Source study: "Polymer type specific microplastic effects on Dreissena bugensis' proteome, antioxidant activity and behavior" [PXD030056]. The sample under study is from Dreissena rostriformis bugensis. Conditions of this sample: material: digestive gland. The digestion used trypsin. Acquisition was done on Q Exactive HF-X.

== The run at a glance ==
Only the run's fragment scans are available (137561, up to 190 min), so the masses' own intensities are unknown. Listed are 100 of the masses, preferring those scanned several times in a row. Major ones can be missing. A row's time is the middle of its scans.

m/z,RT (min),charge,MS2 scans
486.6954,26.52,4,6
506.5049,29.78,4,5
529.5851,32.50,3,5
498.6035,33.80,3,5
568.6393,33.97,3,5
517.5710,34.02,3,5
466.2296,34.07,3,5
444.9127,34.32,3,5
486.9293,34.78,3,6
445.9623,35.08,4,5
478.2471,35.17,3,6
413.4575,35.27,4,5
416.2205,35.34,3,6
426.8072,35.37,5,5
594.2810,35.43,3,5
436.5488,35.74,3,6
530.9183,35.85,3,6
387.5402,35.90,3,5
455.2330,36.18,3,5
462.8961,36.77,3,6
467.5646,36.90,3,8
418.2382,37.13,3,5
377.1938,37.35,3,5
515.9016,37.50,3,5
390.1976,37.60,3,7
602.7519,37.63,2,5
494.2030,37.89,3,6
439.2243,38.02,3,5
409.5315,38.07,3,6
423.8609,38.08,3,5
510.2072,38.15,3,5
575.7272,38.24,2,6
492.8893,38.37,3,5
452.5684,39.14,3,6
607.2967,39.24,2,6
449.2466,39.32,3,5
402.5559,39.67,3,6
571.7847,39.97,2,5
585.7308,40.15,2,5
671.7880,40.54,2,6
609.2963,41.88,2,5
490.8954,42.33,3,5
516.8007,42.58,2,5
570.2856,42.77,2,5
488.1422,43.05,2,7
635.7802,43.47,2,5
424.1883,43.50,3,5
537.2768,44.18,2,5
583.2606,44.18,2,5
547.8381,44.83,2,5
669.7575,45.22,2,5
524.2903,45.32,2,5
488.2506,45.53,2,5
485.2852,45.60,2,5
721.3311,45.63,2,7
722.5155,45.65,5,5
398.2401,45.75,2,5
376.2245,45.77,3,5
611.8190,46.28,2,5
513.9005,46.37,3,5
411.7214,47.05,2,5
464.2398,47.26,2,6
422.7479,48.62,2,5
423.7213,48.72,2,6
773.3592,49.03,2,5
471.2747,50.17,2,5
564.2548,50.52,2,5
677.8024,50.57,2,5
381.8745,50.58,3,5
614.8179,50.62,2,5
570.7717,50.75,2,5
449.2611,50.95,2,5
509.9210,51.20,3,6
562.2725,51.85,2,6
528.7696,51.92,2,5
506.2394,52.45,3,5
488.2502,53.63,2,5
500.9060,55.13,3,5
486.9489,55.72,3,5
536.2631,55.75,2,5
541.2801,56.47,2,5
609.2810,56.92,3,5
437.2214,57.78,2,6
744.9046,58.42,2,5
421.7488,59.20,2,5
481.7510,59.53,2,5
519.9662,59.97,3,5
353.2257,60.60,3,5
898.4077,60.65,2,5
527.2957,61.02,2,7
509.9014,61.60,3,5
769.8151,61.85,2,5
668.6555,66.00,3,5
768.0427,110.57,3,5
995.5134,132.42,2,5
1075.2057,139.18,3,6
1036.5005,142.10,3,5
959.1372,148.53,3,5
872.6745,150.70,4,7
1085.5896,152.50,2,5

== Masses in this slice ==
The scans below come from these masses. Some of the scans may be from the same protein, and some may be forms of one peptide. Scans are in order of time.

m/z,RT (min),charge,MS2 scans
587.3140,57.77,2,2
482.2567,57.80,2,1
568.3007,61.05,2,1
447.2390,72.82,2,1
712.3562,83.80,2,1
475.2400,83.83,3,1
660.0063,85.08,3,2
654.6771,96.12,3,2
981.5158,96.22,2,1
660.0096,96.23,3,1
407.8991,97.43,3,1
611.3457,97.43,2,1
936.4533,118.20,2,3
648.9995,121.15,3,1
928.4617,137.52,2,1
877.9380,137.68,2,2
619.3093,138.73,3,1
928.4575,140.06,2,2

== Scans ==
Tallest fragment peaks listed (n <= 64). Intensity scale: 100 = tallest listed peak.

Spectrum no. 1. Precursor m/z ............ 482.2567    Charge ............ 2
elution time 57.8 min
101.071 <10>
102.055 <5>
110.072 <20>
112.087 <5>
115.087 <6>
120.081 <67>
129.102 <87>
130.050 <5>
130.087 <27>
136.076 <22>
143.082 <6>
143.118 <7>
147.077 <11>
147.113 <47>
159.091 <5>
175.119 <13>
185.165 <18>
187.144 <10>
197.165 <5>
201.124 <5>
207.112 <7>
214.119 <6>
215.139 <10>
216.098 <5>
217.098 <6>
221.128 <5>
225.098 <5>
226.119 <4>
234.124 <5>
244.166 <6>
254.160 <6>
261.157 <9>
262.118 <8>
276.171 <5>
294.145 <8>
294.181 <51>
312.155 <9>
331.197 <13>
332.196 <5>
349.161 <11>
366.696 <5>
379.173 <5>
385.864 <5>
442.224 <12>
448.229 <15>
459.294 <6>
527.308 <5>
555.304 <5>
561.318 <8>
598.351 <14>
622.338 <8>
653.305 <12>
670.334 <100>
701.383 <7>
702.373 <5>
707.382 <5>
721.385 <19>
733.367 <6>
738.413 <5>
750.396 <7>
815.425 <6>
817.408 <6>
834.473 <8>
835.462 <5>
Assignment: RPGMLDFK
Probability: 0.98
Protein: ACB domain-containing protein (DPMN_064346, A0A9D4CDN6, Dreissena polymorpha)
Assignments:
m/z 670.33: b6
m/z 129.10: y1-H2O
m/z 120.08: F immonium
m/z 294.18: y2
m/z 147.11: y1
m/z 130.09: y1-NH3
m/z 653.31: b6-NH3
m/z 442.22: b4
m/z 254.16: b2
m/z 817.41: b7
m/z 276.17: y2-H2O
m/z 555.30: b5
m/z 112.09: R-NH3 immonium

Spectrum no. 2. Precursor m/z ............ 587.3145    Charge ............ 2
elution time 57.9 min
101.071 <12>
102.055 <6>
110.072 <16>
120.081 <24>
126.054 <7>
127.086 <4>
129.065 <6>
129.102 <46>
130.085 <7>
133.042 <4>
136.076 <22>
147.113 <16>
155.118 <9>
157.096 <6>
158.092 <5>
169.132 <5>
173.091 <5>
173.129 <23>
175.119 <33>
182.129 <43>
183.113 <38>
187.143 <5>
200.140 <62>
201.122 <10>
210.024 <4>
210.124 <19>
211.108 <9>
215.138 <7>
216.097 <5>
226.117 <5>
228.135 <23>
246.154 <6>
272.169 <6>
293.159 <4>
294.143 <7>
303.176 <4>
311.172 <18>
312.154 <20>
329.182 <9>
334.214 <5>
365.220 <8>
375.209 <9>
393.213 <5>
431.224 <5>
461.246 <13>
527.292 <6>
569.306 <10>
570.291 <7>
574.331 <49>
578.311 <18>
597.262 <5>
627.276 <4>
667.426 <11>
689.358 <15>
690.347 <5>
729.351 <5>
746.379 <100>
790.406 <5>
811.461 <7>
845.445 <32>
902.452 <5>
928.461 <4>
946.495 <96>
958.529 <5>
Assignment: QVTVGDINTAR
Probability: 0.99
Protein: ACB domain-containing protein (DPMN_064346, A0A9D4CDN6, Dreissena polymorpha)
Assignments:
m/z 746.38: y7
m/z 946.50: y9
m/z 200.14: a2
m/z 574.33: y5
m/z 129.10: internal-VG-CO
m/z 183.11: internal-VT-H2O
m/z 175.12: y1
m/z 845.45: y8
m/z 173.13: internal-VT-CO
m/z 228.14: b2
m/z 312.15: b3-NH3
m/z 210.12: b2-H2O
m/z 578.31: parent-H2O++
m/z 311.17: b3-H2O
m/z 689.36: y6
m/z 461.25: y4
m/z 101.07: a1
m/z 201.12: internal-VT
m/z 211.11: b2-NH3
m/z 329.18: b3
m/z 246.15: y2
m/z 157.10: internal-VG
m/z 216.10: internal-NT
m/z 729.35: y7-NH3
m/z 158.09: y1-NH3
m/z 173.09: internal-TA

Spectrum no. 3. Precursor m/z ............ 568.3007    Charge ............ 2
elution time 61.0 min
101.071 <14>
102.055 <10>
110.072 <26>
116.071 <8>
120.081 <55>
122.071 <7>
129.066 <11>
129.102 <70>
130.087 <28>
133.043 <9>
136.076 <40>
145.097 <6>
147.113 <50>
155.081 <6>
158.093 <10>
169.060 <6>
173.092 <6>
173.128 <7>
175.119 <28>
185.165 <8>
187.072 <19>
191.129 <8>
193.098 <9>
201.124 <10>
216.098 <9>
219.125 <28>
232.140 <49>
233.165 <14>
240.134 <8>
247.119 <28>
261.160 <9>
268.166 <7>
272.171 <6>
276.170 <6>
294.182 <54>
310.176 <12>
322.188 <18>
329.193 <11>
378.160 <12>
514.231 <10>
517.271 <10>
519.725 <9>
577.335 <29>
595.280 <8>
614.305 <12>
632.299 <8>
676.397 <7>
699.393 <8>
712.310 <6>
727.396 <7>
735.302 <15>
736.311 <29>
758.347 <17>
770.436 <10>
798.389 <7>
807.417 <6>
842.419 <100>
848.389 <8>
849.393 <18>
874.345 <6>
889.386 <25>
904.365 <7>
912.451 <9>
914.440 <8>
Against scan 1, the neutral mass is about 172.09 Da heavier. The peaks in common include that scan's y1 and y2. Shifted by that mass: that scan's b4 to 614.31 (b6 here), b5 to 727.40 (b7 here), b6 to 842.42 (b8 here).
Assignment: TARPGMLDFK
Probability: 0.99
Protein: ACB domain-containing protein (DPMN_064346, A0A9D4CDN6, Dreissena polymorpha)
Assignments:
m/z 842.42: b8
m/z 129.10: y1-H2O
m/z 120.08: F immonium
m/z 294.18: y2
m/z 147.11: y1
m/z 130.09: y1-NH3
m/z 614.31: b6
m/z 329.19: b3
m/z 514.23: internal-PGMLD
m/z 699.39: a7
m/z 727.40: b7
m/z 145.10: a2
m/z 173.09: b2
m/z 155.08: b2-H2O
m/z 276.17: y2-H2O

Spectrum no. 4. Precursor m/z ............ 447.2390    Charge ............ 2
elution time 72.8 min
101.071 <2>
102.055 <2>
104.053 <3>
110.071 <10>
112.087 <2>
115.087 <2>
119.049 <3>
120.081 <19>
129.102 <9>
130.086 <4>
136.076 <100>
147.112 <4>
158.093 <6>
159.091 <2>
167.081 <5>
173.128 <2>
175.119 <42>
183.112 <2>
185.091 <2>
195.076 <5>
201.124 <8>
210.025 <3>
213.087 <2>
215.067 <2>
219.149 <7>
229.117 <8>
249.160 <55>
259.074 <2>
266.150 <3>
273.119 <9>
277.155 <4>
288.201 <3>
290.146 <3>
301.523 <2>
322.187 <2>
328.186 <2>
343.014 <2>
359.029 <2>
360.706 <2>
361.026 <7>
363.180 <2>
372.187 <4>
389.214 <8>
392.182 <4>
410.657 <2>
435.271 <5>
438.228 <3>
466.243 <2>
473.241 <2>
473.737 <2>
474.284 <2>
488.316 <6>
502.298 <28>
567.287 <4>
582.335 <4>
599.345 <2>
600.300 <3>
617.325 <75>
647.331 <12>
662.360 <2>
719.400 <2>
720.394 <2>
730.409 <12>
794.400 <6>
Assignment: YIDLVDR
Probability: 0.99
Protein: ACB domain-containing protein (DPMN_064346, A0A9D4CDN6, Dreissena polymorpha)
Assignments:
m/z 136.08: Y immonium
m/z 617.33: y5
m/z 249.16: a2
m/z 175.12: y1
m/z 502.30: y4
m/z 730.41: y6
m/z 273.12: y2-NH3
m/z 389.21: y3
m/z 229.12: internal-ID
m/z 201.12: internal-ID-CO
m/z 158.09: y1-NH3
m/z 277.16: b2
m/z 372.19: y3-NH3
m/z 392.18: b3
m/z 290.15: y2
m/z 600.30: y5-NH3
m/z 328.19: internal-DLV
m/z 112.09: R-NH3 immonium

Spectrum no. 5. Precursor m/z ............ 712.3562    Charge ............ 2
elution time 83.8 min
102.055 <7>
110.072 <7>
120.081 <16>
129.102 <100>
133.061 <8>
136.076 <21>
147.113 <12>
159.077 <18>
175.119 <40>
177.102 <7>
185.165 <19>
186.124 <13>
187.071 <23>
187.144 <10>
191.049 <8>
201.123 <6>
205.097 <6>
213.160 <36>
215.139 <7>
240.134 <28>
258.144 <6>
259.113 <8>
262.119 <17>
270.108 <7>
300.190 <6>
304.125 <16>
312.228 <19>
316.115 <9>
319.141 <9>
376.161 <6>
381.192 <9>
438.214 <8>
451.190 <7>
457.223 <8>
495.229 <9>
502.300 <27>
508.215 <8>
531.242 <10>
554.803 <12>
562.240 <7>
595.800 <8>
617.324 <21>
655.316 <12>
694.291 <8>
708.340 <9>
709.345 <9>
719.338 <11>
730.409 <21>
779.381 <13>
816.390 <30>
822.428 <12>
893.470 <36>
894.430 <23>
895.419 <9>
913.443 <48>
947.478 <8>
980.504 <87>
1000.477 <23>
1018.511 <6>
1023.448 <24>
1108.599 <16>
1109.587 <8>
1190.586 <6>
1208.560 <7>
Relative to scan 4, this peptide measures about 530.23 Da heavier. Shared peaks include that scan's y1, y4, y5 and y6.
Assignment: DAEKSYIDLVDR
Probability: 0.99
Protein: ACB domain-containing protein (DPMN_064346, A0A9D4CDN6, Dreissena polymorpha)
Assignments:
m/z 980.50: y8
m/z 175.12: y1
m/z 893.47: y7
m/z 502.30: y4
m/z 187.07: b2
m/z 730.41: y6
m/z 617.32: y5
m/z 136.08: Y immonium
m/z 159.08: a2
m/z 1108.60: y9
m/z 554.80: y9++
m/z 531.24: b5
m/z 316.12: b3
m/z 102.06: E immonium

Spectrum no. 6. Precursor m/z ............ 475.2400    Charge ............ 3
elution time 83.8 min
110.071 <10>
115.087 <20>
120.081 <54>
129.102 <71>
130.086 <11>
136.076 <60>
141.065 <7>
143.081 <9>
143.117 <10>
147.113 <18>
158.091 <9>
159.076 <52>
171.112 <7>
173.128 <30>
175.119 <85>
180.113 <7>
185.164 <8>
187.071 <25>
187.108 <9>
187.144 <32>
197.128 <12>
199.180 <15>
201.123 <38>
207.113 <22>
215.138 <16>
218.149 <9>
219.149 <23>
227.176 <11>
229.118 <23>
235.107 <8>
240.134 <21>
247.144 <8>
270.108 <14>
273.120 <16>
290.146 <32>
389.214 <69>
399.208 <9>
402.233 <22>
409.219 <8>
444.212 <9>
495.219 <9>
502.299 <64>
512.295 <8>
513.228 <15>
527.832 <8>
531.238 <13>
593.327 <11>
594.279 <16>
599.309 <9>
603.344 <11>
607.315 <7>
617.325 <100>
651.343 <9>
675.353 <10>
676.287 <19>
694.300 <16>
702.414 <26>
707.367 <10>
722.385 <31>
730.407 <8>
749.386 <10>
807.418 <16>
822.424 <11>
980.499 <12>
The same neutral mass as scan 5, at another charge and at about the same time. The peaks in common include scan 5's b2, b5, y1, y4, y5, y6 and y8.
Assignment: DAEKSYIDLVDR
Probability: 0.99
Protein: ACB domain-containing protein (DPMN_064346, A0A9D4CDN6, Dreissena polymorpha)
Assignments:
m/z 617.33: y5
m/z 175.12: y1
m/z 389.21: y3
m/z 502.30: y4
m/z 136.08: Y immonium
m/z 159.08: a2
m/z 201.12: internal-ID-CO
m/z 290.15: y2
m/z 187.07: b2
m/z 229.12: internal-ID
m/z 676.29: b6-H2O
m/z 273.12: y2-NH3
m/z 694.30: b6
m/z 513.23: b5-H2O
m/z 531.24: b5
m/z 980.50: y8
m/z 599.31: y5-H2O
m/z 444.21: b4
m/z 158.09: y1-NH3
m/z 730.41: y6

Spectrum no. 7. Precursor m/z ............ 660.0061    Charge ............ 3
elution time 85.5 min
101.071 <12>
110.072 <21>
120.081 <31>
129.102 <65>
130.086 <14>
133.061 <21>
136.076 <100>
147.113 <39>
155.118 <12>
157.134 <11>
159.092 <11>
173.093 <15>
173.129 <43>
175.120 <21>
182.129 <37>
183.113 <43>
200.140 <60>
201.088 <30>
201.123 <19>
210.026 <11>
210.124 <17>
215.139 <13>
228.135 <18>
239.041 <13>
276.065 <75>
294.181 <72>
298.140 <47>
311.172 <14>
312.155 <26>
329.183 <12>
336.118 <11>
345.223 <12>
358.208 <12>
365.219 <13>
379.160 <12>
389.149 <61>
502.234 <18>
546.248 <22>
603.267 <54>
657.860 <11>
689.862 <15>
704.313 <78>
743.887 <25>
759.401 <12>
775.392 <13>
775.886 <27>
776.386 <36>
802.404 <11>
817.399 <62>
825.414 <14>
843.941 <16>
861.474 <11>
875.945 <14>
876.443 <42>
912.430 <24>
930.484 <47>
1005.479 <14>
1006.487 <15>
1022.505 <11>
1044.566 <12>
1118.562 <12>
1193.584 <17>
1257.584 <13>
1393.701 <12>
Assignment: QVTVGDINTARPGM[+15.9949]LDFK
Probability: 0.90
Protein: ACB domain-containing protein (DPMN_064346, A0A9D4CDN6, Dreissena polymorpha)
Assignments:
m/z 294.18: y2
m/z 129.10: y1-H2O
m/z 200.14: a2
m/z 147.11: y1
m/z 776.39: y14++ isotope
m/z 120.08: F immonium
m/z 775.89: y14++
m/z 312.16: b3-NH3
m/z 743.89: y14-CH4SO++
m/z 228.14: b2
m/z 210.12: b2-H2O
m/z 843.94: y16-CH4SO++
m/z 689.86: y12++
m/z 130.09: y1-NH3
m/z 825.41: y15++
m/z 311.17: b3-H2O
m/z 875.95: y16++
m/z 759.40: y7-CH4SO
m/z 101.07: a1
m/z 329.18: b3
m/z 657.86: y12-CH4SO++

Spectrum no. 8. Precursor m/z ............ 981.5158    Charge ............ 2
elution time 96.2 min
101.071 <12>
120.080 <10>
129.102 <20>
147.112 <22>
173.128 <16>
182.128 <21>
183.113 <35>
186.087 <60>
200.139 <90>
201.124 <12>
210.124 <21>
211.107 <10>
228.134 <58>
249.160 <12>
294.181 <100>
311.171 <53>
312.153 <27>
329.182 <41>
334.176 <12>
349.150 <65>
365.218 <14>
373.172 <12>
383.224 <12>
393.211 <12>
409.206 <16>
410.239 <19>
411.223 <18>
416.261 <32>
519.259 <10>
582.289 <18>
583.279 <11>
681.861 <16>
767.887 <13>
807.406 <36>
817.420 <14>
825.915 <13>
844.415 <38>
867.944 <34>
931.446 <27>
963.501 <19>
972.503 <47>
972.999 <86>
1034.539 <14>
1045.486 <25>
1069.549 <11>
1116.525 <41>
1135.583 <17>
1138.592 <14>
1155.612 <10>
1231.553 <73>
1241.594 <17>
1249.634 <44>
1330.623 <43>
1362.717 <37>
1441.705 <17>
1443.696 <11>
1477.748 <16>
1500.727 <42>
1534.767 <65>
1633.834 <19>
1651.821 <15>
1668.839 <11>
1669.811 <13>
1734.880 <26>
Relative to scan 7, the neutral mass is about 15.98 Da lighter. Shared peaks include that scan's b2, b3, y1 and y2. Shifted by that mass, divided by the ion's charge: scan 7's y12++ to 681.86, y14++ to 767.89, y15++ to 817.42, y16++ to 867.94.
Assignment: QVTVGDINTARPGMLDFK
Probability: 0.90
Protein: ACB domain-containing protein (DPMN_064346, A0A9D4CDN6, Dreissena polymorpha)
Assignments:
m/z 294.18: y2
m/z 200.14: a2
m/z 973.00: parent-NH3++
m/z 1534.77: y14
m/z 228.13: b2
m/z 311.17: b3-H2O
m/z 972.50: parent-H2O++
m/z 1249.63: y11
m/z 329.18: b3
m/z 1362.72: y12
m/z 807.41: y7
m/z 183.11: internal-VT-H2O
m/z 867.94: y16++
m/z 312.15: b3-NH3
m/z 1734.88: y16
m/z 147.11: y1
m/z 210.12: b2-H2O
m/z 129.10: y1-H2O
m/z 963.50: y8
m/z 410.24: b4-H2O
m/z 1633.83: y15
m/z 411.22: b4-NH3
m/z 582.29: b6-H2O
m/z 1135.58: y10
m/z 409.21: y3
m/z 681.86: y12++
m/z 173.13: internal-VT-CO
m/z 1477.75: y13
m/z 1651.82: b16-NH3
m/z 1138.59: b11-NH3
m/z 1034.54: y9
m/z 817.42: y15++
m/z 825.92: b16-H2O++
m/z 767.89: y14++
m/z 101.07: a1
m/z 201.12: internal-VT
m/z 373.17: internal-TVGD
m/z 1668.84: b16
m/z 120.08: F immonium
m/z 1155.61: b11
m/z 211.11: b2-NH3

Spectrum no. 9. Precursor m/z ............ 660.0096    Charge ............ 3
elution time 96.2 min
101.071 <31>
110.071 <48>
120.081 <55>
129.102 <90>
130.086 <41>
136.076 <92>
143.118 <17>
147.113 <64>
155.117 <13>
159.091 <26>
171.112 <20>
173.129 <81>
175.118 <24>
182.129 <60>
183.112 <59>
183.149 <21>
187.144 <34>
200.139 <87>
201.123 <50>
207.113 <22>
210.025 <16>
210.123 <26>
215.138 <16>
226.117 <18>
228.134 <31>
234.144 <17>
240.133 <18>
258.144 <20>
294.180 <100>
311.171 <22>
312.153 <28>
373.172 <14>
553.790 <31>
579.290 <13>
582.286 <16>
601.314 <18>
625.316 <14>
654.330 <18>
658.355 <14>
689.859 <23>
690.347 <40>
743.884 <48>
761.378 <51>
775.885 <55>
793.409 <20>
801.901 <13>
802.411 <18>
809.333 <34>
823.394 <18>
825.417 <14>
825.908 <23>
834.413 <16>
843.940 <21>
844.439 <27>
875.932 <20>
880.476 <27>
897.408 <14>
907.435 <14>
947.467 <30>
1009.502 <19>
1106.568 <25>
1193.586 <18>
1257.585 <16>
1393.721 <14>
Same precursor as scan 7, but 11 min later. The peaks in common include scan 7's b2, y1, y2, y12++, y14++, y15++ and y16++.
Assignment: QVTVGDINTARPGM[+15.9949]LDFK
Probability: 0.90
Protein: ACB domain-containing protein (DPMN_064346, A0A9D4CDN6, Dreissena polymorpha)
Assignments:
m/z 294.18: y2
m/z 129.10: y1-H2O
m/z 200.14: a2
m/z 147.11: y1
m/z 120.08: F immonium
m/z 775.89: y14++
m/z 743.88: y14-CH4SO++
m/z 130.09: y1-NH3
m/z 228.13: b2
m/z 101.07: a1
m/z 312.15: b3-NH3
m/z 844.44: y16-CH4SO++ isotope
m/z 210.12: b2-H2O
m/z 689.86: y12++
m/z 311.17: b3-H2O
m/z 843.94: y16-CH4SO++
m/z 258.14: internal-TVG
m/z 875.93: y16++
m/z 240.13: internal-TVG-H2O
m/z 654.33: parent-NH3+++
m/z 823.39: y7
m/z 834.41: b16-NH3++
m/z 582.29: b6-H2O
m/z 373.17: internal-TVGD
m/z 825.42: y15++
m/z 907.44: b17-H2O++

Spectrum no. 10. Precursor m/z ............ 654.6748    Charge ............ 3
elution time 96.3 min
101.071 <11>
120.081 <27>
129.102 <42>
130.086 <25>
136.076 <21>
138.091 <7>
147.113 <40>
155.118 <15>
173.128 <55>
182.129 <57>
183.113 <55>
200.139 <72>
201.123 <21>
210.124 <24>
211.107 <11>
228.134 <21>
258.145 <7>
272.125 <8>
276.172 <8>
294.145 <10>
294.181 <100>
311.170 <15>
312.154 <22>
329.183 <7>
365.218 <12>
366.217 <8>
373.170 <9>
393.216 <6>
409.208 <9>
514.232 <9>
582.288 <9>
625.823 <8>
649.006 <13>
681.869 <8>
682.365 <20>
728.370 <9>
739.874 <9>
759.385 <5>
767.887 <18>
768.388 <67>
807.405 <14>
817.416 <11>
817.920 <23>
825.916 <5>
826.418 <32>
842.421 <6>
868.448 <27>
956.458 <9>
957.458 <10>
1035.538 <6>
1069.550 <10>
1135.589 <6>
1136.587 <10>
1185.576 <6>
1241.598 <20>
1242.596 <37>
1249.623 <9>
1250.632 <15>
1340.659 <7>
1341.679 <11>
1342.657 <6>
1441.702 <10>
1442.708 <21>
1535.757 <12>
The same neutral mass as scan 8, at another charge and at about the same time. Shared peaks include that scan's y2, y3, y7, y10, y11, y12++, y14++ and y15++.
Assignment: QVTVGDINTARPGMLDFK
Probability: 0.99
Protein: ACB domain-containing protein (DPMN_064346, A0A9D4CDN6, Dreissena polymorpha)
Assignments:
m/z 294.18: y2
m/z 200.14: a2
m/z 183.11: internal-VT-H2O
m/z 173.13: internal-VT-CO
m/z 129.10: y1-H2O
m/z 147.11: y1
m/z 120.08: F immonium
m/z 130.09: y1-NH3
m/z 210.12: b2-H2O
m/z 312.15: b3-NH3
m/z 228.13: b2
m/z 201.12: internal-VT
m/z 767.89: y14++
m/z 311.17: b3-H2O
m/z 807.41: y7
m/z 101.07: a1
m/z 817.42: y15++
m/z 211.11: b2-NH3
m/z 514.23: internal-PGMLD
m/z 582.29: b6-H2O
m/z 409.21: y3
m/z 373.17: internal-TVGD
m/z 1249.62: y11
m/z 276.17: y2-H2O
m/z 681.87: y12++
m/z 272.13: internal-VGD
m/z 329.18: b3
m/z 258.15: internal-TVG
m/z 1135.59: y10
m/z 825.92: b16-H2O++

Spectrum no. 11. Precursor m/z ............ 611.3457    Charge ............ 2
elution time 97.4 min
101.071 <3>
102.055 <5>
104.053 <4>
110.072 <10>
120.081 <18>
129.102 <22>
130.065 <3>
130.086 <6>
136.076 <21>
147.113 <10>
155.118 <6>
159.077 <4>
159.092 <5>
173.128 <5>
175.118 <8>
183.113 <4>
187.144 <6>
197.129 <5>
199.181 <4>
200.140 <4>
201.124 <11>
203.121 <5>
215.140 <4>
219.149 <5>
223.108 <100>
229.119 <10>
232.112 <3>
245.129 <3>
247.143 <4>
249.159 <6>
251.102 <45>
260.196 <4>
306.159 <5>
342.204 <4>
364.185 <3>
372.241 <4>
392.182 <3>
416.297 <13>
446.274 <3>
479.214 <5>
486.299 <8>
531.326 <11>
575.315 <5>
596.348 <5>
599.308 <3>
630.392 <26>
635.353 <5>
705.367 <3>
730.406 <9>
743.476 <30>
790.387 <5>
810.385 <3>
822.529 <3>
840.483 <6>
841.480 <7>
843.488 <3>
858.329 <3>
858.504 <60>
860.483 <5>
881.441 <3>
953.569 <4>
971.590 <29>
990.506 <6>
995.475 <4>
Assignment: SYIDLVDRLK
Probability: 0.99
Protein: ACB domain-containing protein (DPMN_064346, A0A9D4CDN6, Dreissena polymorpha)
Assignments:
m/z 223.11: a2
m/z 858.50: y7
m/z 251.10: b2
m/z 743.48: y6
m/z 971.59: y8
m/z 630.39: y5
m/z 129.10: y1-H2O
m/z 136.08: Y immonium
m/z 416.30: y3
m/z 531.33: y4
m/z 201.12: internal-ID-CO
m/z 147.11: y1
m/z 229.12: internal-ID
m/z 486.30: y8++
m/z 841.48: y7-NH3
m/z 130.09: y1-NH3
m/z 479.21: b4
m/z 260.20: y2
m/z 372.24: y6++
m/z 953.57: y8-H2O
m/z 342.20: internal-IDL
m/z 364.19: b3
m/z 392.18: internal-YID

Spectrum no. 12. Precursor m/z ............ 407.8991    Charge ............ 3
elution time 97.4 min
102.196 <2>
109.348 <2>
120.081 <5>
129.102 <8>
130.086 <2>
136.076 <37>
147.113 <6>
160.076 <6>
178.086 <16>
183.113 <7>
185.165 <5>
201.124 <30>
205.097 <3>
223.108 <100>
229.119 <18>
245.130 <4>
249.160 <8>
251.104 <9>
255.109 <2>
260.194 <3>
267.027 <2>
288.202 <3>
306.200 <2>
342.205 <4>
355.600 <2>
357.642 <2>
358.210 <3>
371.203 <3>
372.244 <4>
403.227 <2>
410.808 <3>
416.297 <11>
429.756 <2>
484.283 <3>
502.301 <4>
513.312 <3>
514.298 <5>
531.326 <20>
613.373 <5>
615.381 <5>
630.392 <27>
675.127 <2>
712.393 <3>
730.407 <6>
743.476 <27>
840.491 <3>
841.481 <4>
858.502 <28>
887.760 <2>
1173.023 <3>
Same neutral mass as scan 11, at another charge and at about the same time. Recurring here: that scan's y1, y2, y3, y4, y5, y6, y6++ and y7.
Assignment: SYIDLVDRLK
Probability: 0.99
Protein: ACB domain-containing protein (DPMN_064346, A0A9D4CDN6, Dreissena polymorpha)
Assignments:
m/z 223.11: a2
m/z 136.08: Y immonium
m/z 201.12: internal-ID-CO
m/z 858.50: y7
m/z 630.39: y5
m/z 743.48: y6
m/z 531.33: y4
m/z 229.12: internal-ID
m/z 416.30: y3
m/z 251.10: b2
m/z 129.10: y1-H2O
m/z 147.11: y1
m/z 514.30: y4-NH3
m/z 613.37: y5-NH3
m/z 342.21: internal-IDL
m/z 372.24: y6++
m/z 841.48: y7-NH3
m/z 840.49: y7-H2O
m/z 371.20: internal-VDR
m/z 260.19: y2
m/z 513.31: y4-H2O
m/z 429.76: y7++
m/z 130.09: y1-NH3

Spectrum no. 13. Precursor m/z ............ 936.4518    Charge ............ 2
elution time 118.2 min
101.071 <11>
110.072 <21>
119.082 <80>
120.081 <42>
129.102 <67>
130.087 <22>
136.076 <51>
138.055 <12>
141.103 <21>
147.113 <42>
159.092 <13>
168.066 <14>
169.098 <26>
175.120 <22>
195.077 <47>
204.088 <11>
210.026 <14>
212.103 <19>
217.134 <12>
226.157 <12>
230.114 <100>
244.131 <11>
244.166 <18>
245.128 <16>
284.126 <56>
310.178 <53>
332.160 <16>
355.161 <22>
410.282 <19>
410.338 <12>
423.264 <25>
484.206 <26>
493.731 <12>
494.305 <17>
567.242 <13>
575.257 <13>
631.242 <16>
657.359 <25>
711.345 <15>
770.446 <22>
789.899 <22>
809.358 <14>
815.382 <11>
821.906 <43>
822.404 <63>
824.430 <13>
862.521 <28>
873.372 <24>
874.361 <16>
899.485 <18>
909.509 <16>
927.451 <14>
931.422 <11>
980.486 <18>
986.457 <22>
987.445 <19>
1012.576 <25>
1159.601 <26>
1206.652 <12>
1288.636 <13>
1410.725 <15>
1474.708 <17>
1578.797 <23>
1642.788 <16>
Assignment: TQPADAEM[+15.9949]LEIYALYK
Probability: 0.90
Protein: ACB domain-containing protein (DPMN_064346, A0A9D4CDN6, Dreissena polymorpha)
Assignments:
m/z 230.11: b2
m/z 129.10: y1-H2O
m/z 822.40: y14++ isotope
m/z 284.13: internal-PAD
m/z 310.18: y2
m/z 136.08: Y immonium
m/z 821.91: y14++
m/z 147.11: y1
m/z 1159.60: y9
m/z 484.21: internal-PADAE
m/z 1012.58: y8
m/z 423.26: y3
m/z 657.36: y5
m/z 1578.80: y14-CH4SO
m/z 355.16: internal-PADA
m/z 770.45: y6
m/z 130.09: y1-NH3
m/z 212.10: b2-H2O
m/z 899.49: y7
m/z 1474.71: y12
m/z 494.31: y4
m/z 631.24: internal-PADAEM[+15.9949]
m/z 1642.79: y14
m/z 1410.73: y12-CH4SO
m/z 927.45: parent-H2O++
m/z 567.24: b6-NH3
m/z 1288.64: y10
m/z 101.07: Q immonium

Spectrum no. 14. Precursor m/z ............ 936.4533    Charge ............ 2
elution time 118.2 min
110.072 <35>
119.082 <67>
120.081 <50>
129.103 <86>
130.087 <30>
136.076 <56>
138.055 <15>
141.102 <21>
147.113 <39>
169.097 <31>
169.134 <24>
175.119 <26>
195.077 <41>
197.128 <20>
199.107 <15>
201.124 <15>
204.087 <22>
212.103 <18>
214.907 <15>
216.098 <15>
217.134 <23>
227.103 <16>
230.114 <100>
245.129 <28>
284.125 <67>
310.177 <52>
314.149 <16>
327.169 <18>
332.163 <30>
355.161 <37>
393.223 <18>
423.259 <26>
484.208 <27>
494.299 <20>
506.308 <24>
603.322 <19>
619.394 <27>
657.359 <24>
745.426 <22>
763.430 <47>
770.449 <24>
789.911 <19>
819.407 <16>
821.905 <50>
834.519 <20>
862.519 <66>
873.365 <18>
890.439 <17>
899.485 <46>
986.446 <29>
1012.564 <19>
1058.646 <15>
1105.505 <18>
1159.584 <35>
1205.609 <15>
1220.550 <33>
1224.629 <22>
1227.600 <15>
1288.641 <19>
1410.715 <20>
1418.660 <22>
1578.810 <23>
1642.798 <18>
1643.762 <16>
The same precursor as scan 13 and at about the same time. Shared peaks include that scan's y5, y6, y7, y8, y9, y10, y14 and y14++.
Assignment: TQPADAEM[+15.9949]LEIYALYK
Probability: 0.99
Protein: ACB domain-containing protein (DPMN_064346, A0A9D4CDN6, Dreissena polymorpha)
Assignments:
m/z 230.11: b2
m/z 129.10: y1-H2O
m/z 284.13: internal-PAD
m/z 136.08: Y immonium
m/z 310.18: y2
m/z 821.91: y14++
m/z 899.49: y7
m/z 147.11: y1
m/z 355.16: internal-PADA
m/z 1159.58: y9
m/z 130.09: y1-NH3
m/z 423.26: y3
m/z 770.45: y6
m/z 657.36: y5
m/z 1578.81: y14-CH4SO
m/z 494.30: y4
m/z 1410.72: y12-CH4SO
m/z 1288.64: y10
m/z 1012.56: y8
m/z 327.17: b3
m/z 212.10: b2-H2O
m/z 1642.80: y14

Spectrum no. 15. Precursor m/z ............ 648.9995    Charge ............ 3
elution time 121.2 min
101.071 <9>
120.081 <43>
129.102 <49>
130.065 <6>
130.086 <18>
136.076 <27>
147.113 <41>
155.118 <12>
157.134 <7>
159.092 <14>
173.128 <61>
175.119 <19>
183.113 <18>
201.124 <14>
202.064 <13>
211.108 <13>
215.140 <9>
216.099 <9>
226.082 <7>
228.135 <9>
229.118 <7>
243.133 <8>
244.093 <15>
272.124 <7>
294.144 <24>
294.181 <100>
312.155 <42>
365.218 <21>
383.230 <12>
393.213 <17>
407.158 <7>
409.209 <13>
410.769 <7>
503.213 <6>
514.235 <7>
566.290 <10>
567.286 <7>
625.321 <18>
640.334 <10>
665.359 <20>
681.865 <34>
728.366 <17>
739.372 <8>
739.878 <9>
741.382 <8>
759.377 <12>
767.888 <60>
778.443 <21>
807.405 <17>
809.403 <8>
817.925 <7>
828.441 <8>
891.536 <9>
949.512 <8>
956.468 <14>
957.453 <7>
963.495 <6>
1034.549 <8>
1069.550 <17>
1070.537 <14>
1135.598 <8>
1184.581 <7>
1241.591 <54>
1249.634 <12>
Compared with scan 10, the neutral mass is about 17.03 Da lighter. Shared peaks include that scan's y1, y2, y3, y7, y10, y11, y12++ and y14++. Moved by the same mass: that scan's b2 to 211.11, b3 to 312.16.
Assignment: [-17.0265]-QVTVGDINTARPGMLDFK
Probability: 0.99
Protein: ACB domain-containing protein (DPMN_064346, A0A9D4CDN6, Dreissena polymorpha)
Assignments:
m/z 294.18: y2
m/z 173.13: internal-VT-CO
m/z 767.89: y14++
m/z 129.10: y1-H2O
m/z 120.08: F immonium
m/z 312.16: b3
m/z 147.11: y1
m/z 681.87: y12++
m/z 294.14: b3-H2O
m/z 625.32: y11++
m/z 130.09: y1-NH3
m/z 183.11: a2
m/z 393.21: b4-H2O
m/z 807.41: y7
m/z 201.12: internal-VT
m/z 211.11: b2
m/z 409.21: y3
m/z 759.38: y14-NH3++
m/z 1249.63: y11
m/z 101.07: Q immonium
m/z 216.10: internal-NT
m/z 228.14: internal-IN
m/z 739.88: y13++ isotope
m/z 1034.55: y9
m/z 739.37: y13++
m/z 1135.60: y10
m/z 229.12: internal-DI
m/z 514.24: internal-PGMLD
m/z 272.12: internal-VGD

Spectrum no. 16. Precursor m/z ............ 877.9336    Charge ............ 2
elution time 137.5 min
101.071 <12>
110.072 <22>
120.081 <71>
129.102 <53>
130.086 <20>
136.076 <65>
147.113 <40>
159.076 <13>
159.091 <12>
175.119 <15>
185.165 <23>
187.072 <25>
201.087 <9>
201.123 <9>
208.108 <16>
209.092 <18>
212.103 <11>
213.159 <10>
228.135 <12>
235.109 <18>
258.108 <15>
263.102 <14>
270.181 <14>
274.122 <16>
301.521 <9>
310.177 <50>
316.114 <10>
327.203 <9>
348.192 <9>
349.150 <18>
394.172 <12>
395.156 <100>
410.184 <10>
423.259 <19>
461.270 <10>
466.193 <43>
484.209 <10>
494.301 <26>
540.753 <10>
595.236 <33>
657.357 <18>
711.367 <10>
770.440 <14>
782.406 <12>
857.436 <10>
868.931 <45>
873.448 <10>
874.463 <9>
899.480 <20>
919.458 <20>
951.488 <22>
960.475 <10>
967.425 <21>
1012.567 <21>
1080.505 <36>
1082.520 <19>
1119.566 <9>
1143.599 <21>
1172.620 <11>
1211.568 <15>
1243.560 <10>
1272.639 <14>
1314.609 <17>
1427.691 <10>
Relative to scan 13, this peptide measures about 117.04 Da lighter. Shared peaks include scan 13's y1, y2, y3, y4, y5, y6, y7 and y8.
Assignment: QPADAEMLEIYALYK
Probability: 0.99
Protein: ACB domain-containing protein (DPMN_064346, A0A9D4CDN6, Dreissena polymorpha)
Assignments:
m/z 395.16: b4-NH3
m/z 136.08: Y immonium
m/z 129.10: y1-H2O
m/z 310.18: y2
m/z 868.93: parent-H2O++
m/z 466.19: b5-NH3
m/z 147.11: y1
m/z 1080.51: b10-H2O
m/z 595.24: b6-NH3
m/z 494.30: y4
m/z 187.07: internal-AD
m/z 1143.60: y9
m/z 1012.57: y8
m/z 967.43: b9-H2O
m/z 130.09: y1-NH3
m/z 899.48: y7
m/z 423.26: y3
m/z 235.11: internal-YA
m/z 209.09: b2-NH3
m/z 657.36: y5
m/z 1314.61: b12-H2O
m/z 208.11: b2-H2O
m/z 258.11: internal-ADA
m/z 1272.64: y10
m/z 770.44: y6
m/z 159.08: internal-AD-CO
m/z 101.07: a1
m/z 394.17: b4-H2O
m/z 316.11: internal-DAE
m/z 1427.69: b13-H2O
m/z 1243.56: b11-H2O
m/z 348.19: internal-IYA
m/z 201.09: internal-AE

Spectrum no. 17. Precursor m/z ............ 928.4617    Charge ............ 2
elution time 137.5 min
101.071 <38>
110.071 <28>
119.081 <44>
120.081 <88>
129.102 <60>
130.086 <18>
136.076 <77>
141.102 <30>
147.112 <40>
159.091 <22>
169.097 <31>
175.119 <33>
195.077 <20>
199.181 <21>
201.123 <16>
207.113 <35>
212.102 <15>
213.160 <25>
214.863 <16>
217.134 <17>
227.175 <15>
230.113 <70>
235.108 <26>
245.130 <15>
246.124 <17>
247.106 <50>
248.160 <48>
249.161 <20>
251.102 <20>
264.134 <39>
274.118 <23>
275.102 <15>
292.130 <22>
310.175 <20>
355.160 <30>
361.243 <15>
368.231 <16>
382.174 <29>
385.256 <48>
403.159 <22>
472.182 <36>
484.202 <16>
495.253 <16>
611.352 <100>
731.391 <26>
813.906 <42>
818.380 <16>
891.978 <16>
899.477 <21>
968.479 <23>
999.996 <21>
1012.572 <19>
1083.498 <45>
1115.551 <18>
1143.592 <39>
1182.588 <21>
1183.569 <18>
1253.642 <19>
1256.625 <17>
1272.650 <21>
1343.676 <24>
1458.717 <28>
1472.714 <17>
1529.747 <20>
Against scan 13, this peptide measures about 15.98 Da lighter. The peaks in common include scan 13's b2, y1, y2, y7 and y8. Moved by the same mass, divided by the ion's charge: that scan's y10 to 1272.65, y12 to 1458.72, y14++ to 813.91.
Assignment: TQPADAEMLEIYALYK
Probability: 0.99
Protein: ACB domain-containing protein (DPMN_064346, A0A9D4CDN6, Dreissena polymorpha)
Assignments:
m/z 136.08: Y immonium
m/z 230.11: b2
m/z 129.10: y1-H2O
m/z 813.91: y14++
m/z 147.11: y1
m/z 1143.59: y9
m/z 101.07: Q immonium
m/z 355.16: internal-PADA
m/z 1458.72: y12
m/z 1343.68: y11
m/z 1272.65: y10
m/z 899.48: y7
m/z 310.18: y2
m/z 1529.75: y13
m/z 1012.57: y8
m/z 130.09: y1-NH3
m/z 484.20: internal-PADAE
m/z 212.10: b2-H2O

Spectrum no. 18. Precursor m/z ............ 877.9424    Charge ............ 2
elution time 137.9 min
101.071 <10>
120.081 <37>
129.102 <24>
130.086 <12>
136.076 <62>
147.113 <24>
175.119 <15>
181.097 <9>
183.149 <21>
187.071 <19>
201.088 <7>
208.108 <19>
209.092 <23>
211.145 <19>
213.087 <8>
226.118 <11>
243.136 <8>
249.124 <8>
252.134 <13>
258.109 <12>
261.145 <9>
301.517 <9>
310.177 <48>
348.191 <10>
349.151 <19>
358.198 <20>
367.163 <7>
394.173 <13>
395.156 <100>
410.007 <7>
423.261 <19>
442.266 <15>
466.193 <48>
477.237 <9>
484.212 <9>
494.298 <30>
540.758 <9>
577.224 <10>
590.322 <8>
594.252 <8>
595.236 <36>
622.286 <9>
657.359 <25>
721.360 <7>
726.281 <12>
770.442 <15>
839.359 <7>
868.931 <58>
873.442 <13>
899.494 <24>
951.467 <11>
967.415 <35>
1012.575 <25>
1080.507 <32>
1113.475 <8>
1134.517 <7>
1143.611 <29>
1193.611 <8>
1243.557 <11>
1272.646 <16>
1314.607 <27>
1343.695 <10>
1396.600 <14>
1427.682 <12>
Same precursor as scan 16 and at about the same time. The peaks in common include scan 16's y3, y4, y5, y6, y7, y8, y9 and y10.
Assignment: QPADAEMLEIYALYK
Probability: 0.90
Protein: ACB domain-containing protein (DPMN_064346, A0A9D4CDN6, Dreissena polymorpha)
Assignments:
m/z 395.16: b4-NH3
m/z 136.08: Y immonium
m/z 868.93: parent-H2O++
m/z 466.19: b5-NH3
m/z 310.18: y2
m/z 595.24: b6-NH3
m/z 967.42: b9-H2O
m/z 1080.51: b10-H2O
m/z 494.30: y4
m/z 1143.61: y9
m/z 1314.61: b12-H2O
m/z 1012.58: y8
m/z 657.36: y5
m/z 147.11: y1
m/z 899.49: y7
m/z 129.10: y1-H2O
m/z 209.09: b2-NH3
m/z 187.07: internal-AD
m/z 423.26: y3
m/z 208.11: b2-H2O
m/z 1272.65: y10
m/z 770.44: y6
m/z 394.17: b4-H2O
m/z 1427.68: b13-H2O
m/z 130.09: y1-NH3
m/z 258.11: internal-ADA
m/z 726.28: b7-NH3
m/z 1243.56: b11-H2O
m/z 226.12: b2
m/z 1343.70: y11
m/z 348.19: internal-IYA
m/z 101.07: a1
m/z 477.24: internal-EIYA
m/z 594.25: b6-H2O
m/z 243.14: internal-LE
m/z 839.36: b8-NH3
m/z 201.09: internal-AE
m/z 721.36: y12-NH3++

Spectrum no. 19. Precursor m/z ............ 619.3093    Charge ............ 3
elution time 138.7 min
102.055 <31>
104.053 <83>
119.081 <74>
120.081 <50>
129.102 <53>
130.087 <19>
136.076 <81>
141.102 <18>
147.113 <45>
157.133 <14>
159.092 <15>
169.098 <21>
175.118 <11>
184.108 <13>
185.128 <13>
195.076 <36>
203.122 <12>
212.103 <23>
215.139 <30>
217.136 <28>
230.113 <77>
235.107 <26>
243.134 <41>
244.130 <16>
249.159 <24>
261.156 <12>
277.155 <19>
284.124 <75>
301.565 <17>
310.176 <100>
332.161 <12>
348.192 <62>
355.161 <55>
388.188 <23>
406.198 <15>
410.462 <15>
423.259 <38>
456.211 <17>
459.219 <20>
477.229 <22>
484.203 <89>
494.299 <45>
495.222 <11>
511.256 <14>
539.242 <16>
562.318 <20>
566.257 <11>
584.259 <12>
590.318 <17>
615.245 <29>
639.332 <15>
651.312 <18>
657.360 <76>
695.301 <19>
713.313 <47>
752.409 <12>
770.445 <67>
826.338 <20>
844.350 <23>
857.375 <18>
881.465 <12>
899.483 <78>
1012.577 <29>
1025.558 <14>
Same neutral mass as scan 17, at another charge. The peaks in common include scan 17's b2, y1, y2, y7 and y8.
Assignment: TQPADAEMLEIYALYK
Probability: 0.99
Protein: ACB domain-containing protein (DPMN_064346, A0A9D4CDN6, Dreissena polymorpha)
Assignments:
m/z 310.18: y2
m/z 484.20: internal-PADAE
m/z 104.05: M immonium
m/z 136.08: Y immonium
m/z 899.48: y7
m/z 230.11: b2
m/z 657.36: y5
m/z 284.12: internal-PAD
m/z 770.45: y6
m/z 348.19: internal-IYA
m/z 355.16: internal-PADA
m/z 129.10: y1-H2O
m/z 713.31: b7
m/z 147.11: y1
m/z 494.30: y4
m/z 243.13: internal-LE
m/z 423.26: y3
m/z 102.06: E immonium
m/z 215.14: internal-LE-CO
m/z 1012.58: y8
m/z 615.25: internal-PADAEM
m/z 235.11: internal-YA
m/z 249.16: internal-IY-CO
m/z 388.19: internal-EIY-H2O
m/z 844.35: b8
m/z 212.10: b2-H2O
m/z 169.10: internal-PA
m/z 826.34: b8-H2O
m/z 277.16: internal-IY
m/z 130.09: y1-NH3
m/z 695.30: b7-H2O
m/z 141.10: internal-PA-CO
m/z 406.20: internal-EIY
m/z 157.13: internal-AL-CO
m/z 511.26: internal-YALY
m/z 185.13: internal-AL
m/z 566.26: b6-H2O
m/z 495.22: b5-H2O

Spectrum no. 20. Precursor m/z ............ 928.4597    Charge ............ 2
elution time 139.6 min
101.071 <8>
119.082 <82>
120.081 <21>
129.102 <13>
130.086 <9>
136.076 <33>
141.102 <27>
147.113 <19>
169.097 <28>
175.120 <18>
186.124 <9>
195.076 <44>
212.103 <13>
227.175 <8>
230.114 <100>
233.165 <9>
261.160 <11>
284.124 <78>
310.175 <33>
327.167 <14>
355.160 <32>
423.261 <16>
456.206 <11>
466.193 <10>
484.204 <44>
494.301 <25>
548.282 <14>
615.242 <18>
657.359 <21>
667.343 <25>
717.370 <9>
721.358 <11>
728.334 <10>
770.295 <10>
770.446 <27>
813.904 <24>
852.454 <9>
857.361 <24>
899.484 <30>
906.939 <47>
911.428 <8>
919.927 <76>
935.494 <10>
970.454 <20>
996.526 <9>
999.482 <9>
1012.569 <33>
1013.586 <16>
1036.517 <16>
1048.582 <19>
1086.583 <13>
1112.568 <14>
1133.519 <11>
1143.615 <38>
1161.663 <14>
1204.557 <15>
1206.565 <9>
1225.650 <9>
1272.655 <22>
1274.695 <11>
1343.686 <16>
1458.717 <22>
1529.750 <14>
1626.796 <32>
The same neutral mass as scan 19, in a different charge state. The peaks in common include scan 19's y1, y2, y3, y4, y5, y6, y7 and y8.
Assignment: TQPADAEMLEIYALYK
Probability: 0.99
Protein: ACB domain-containing protein (DPMN_064346, A0A9D4CDN6, Dreissena polymorpha)
Assignments:
m/z 230.11: b2
m/z 284.12: internal-PAD
m/z 484.20: internal-PADAE
m/z 1143.62: y9
m/z 1012.57: y8
m/z 136.08: Y immonium
m/z 310.18: y2
m/z 1626.80: y14
m/z 355.16: internal-PADA
m/z 899.48: y7
m/z 770.45: y6
m/z 494.30: y4
m/z 813.90: y14++
m/z 1458.72: y12
m/z 1272.66: y10
m/z 657.36: y5
m/z 147.11: y1
m/z 615.24: internal-PADAEM
m/z 1343.69: y11
m/z 423.26: y3
m/z 1529.75: y13
m/z 327.17: b3
m/z 129.10: y1-H2O
m/z 212.10: b2-H2O
m/z 721.36: y12-NH3++
m/z 130.09: y1-NH3
m/z 101.07: Q immonium

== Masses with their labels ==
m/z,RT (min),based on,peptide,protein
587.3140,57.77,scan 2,QVTVGDINTAR,ACB domain-containing protein (A0A9D4CDN6)
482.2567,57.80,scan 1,RPGMLDFK,ACB domain-containing protein (A0A9D4CDN6)
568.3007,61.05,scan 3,TARPGMLDFK,ACB domain-containing protein (A0A9D4CDN6)
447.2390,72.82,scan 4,YIDLVDR,ACB domain-containing protein (A0A9D4CDN6)
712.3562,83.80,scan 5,DAEKSYIDLVDR,ACB domain-containing protein (A0A9D4CDN6)
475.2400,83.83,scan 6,DAEKSYIDLVDR,ACB domain-containing protein (A0A9D4CDN6)
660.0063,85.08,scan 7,QVTVGDINTARPGM[+15.9949]LDFK,ACB domain-containing protein (A0A9D4CDN6)
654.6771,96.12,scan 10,QVTVGDINTARPGMLDFK,ACB domain-containing protein (A0A9D4CDN6)
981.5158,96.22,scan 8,QVTVGDINTARPGMLDFK,ACB domain-containing protein (A0A9D4CDN6)
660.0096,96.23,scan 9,QVTVGDINTARPGM[+15.9949]LDFK,ACB domain-containing protein (A0A9D4CDN6)
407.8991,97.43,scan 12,SYIDLVDRLK,ACB domain-containing protein (A0A9D4CDN6)
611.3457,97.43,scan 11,SYIDLVDRLK,ACB domain-containing protein (A0A9D4CDN6)
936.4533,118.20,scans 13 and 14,TQPADAEM[+15.9949]LEIYALYK,ACB domain-containing protein (A0A9D4CDN6)
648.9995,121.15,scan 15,[-17.0265]-QVTVGDINTARPGMLDFK,ACB domain-containing protein (A0A9D4CDN6)
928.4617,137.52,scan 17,TQPADAEMLEIYALYK,ACB domain-containing protein (A0A9D4CDN6)
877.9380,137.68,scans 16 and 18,QPADAEMLEIYALYK,ACB domain-containing protein (A0A9D4CDN6)
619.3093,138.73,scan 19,TQPADAEMLEIYALYK,ACB domain-containing protein (A0A9D4CDN6)
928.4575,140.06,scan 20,TQPADAEMLEIYALYK,ACB domain-containing protein (A0A9D4CDN6)

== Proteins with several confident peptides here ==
- Scans 1, 2, 3, 4, 5, 6, 7, 8, 9, 10, 11, 12, 13, 14, 15, 16, 17, 18, 19 and 20: 9 peptides of ACB domain-containing protein (DPMN_064346, A0A9D4CDN6, Dreissena polymorpha). These scans cover residues 17-50 and 68-81 of its 85 residues.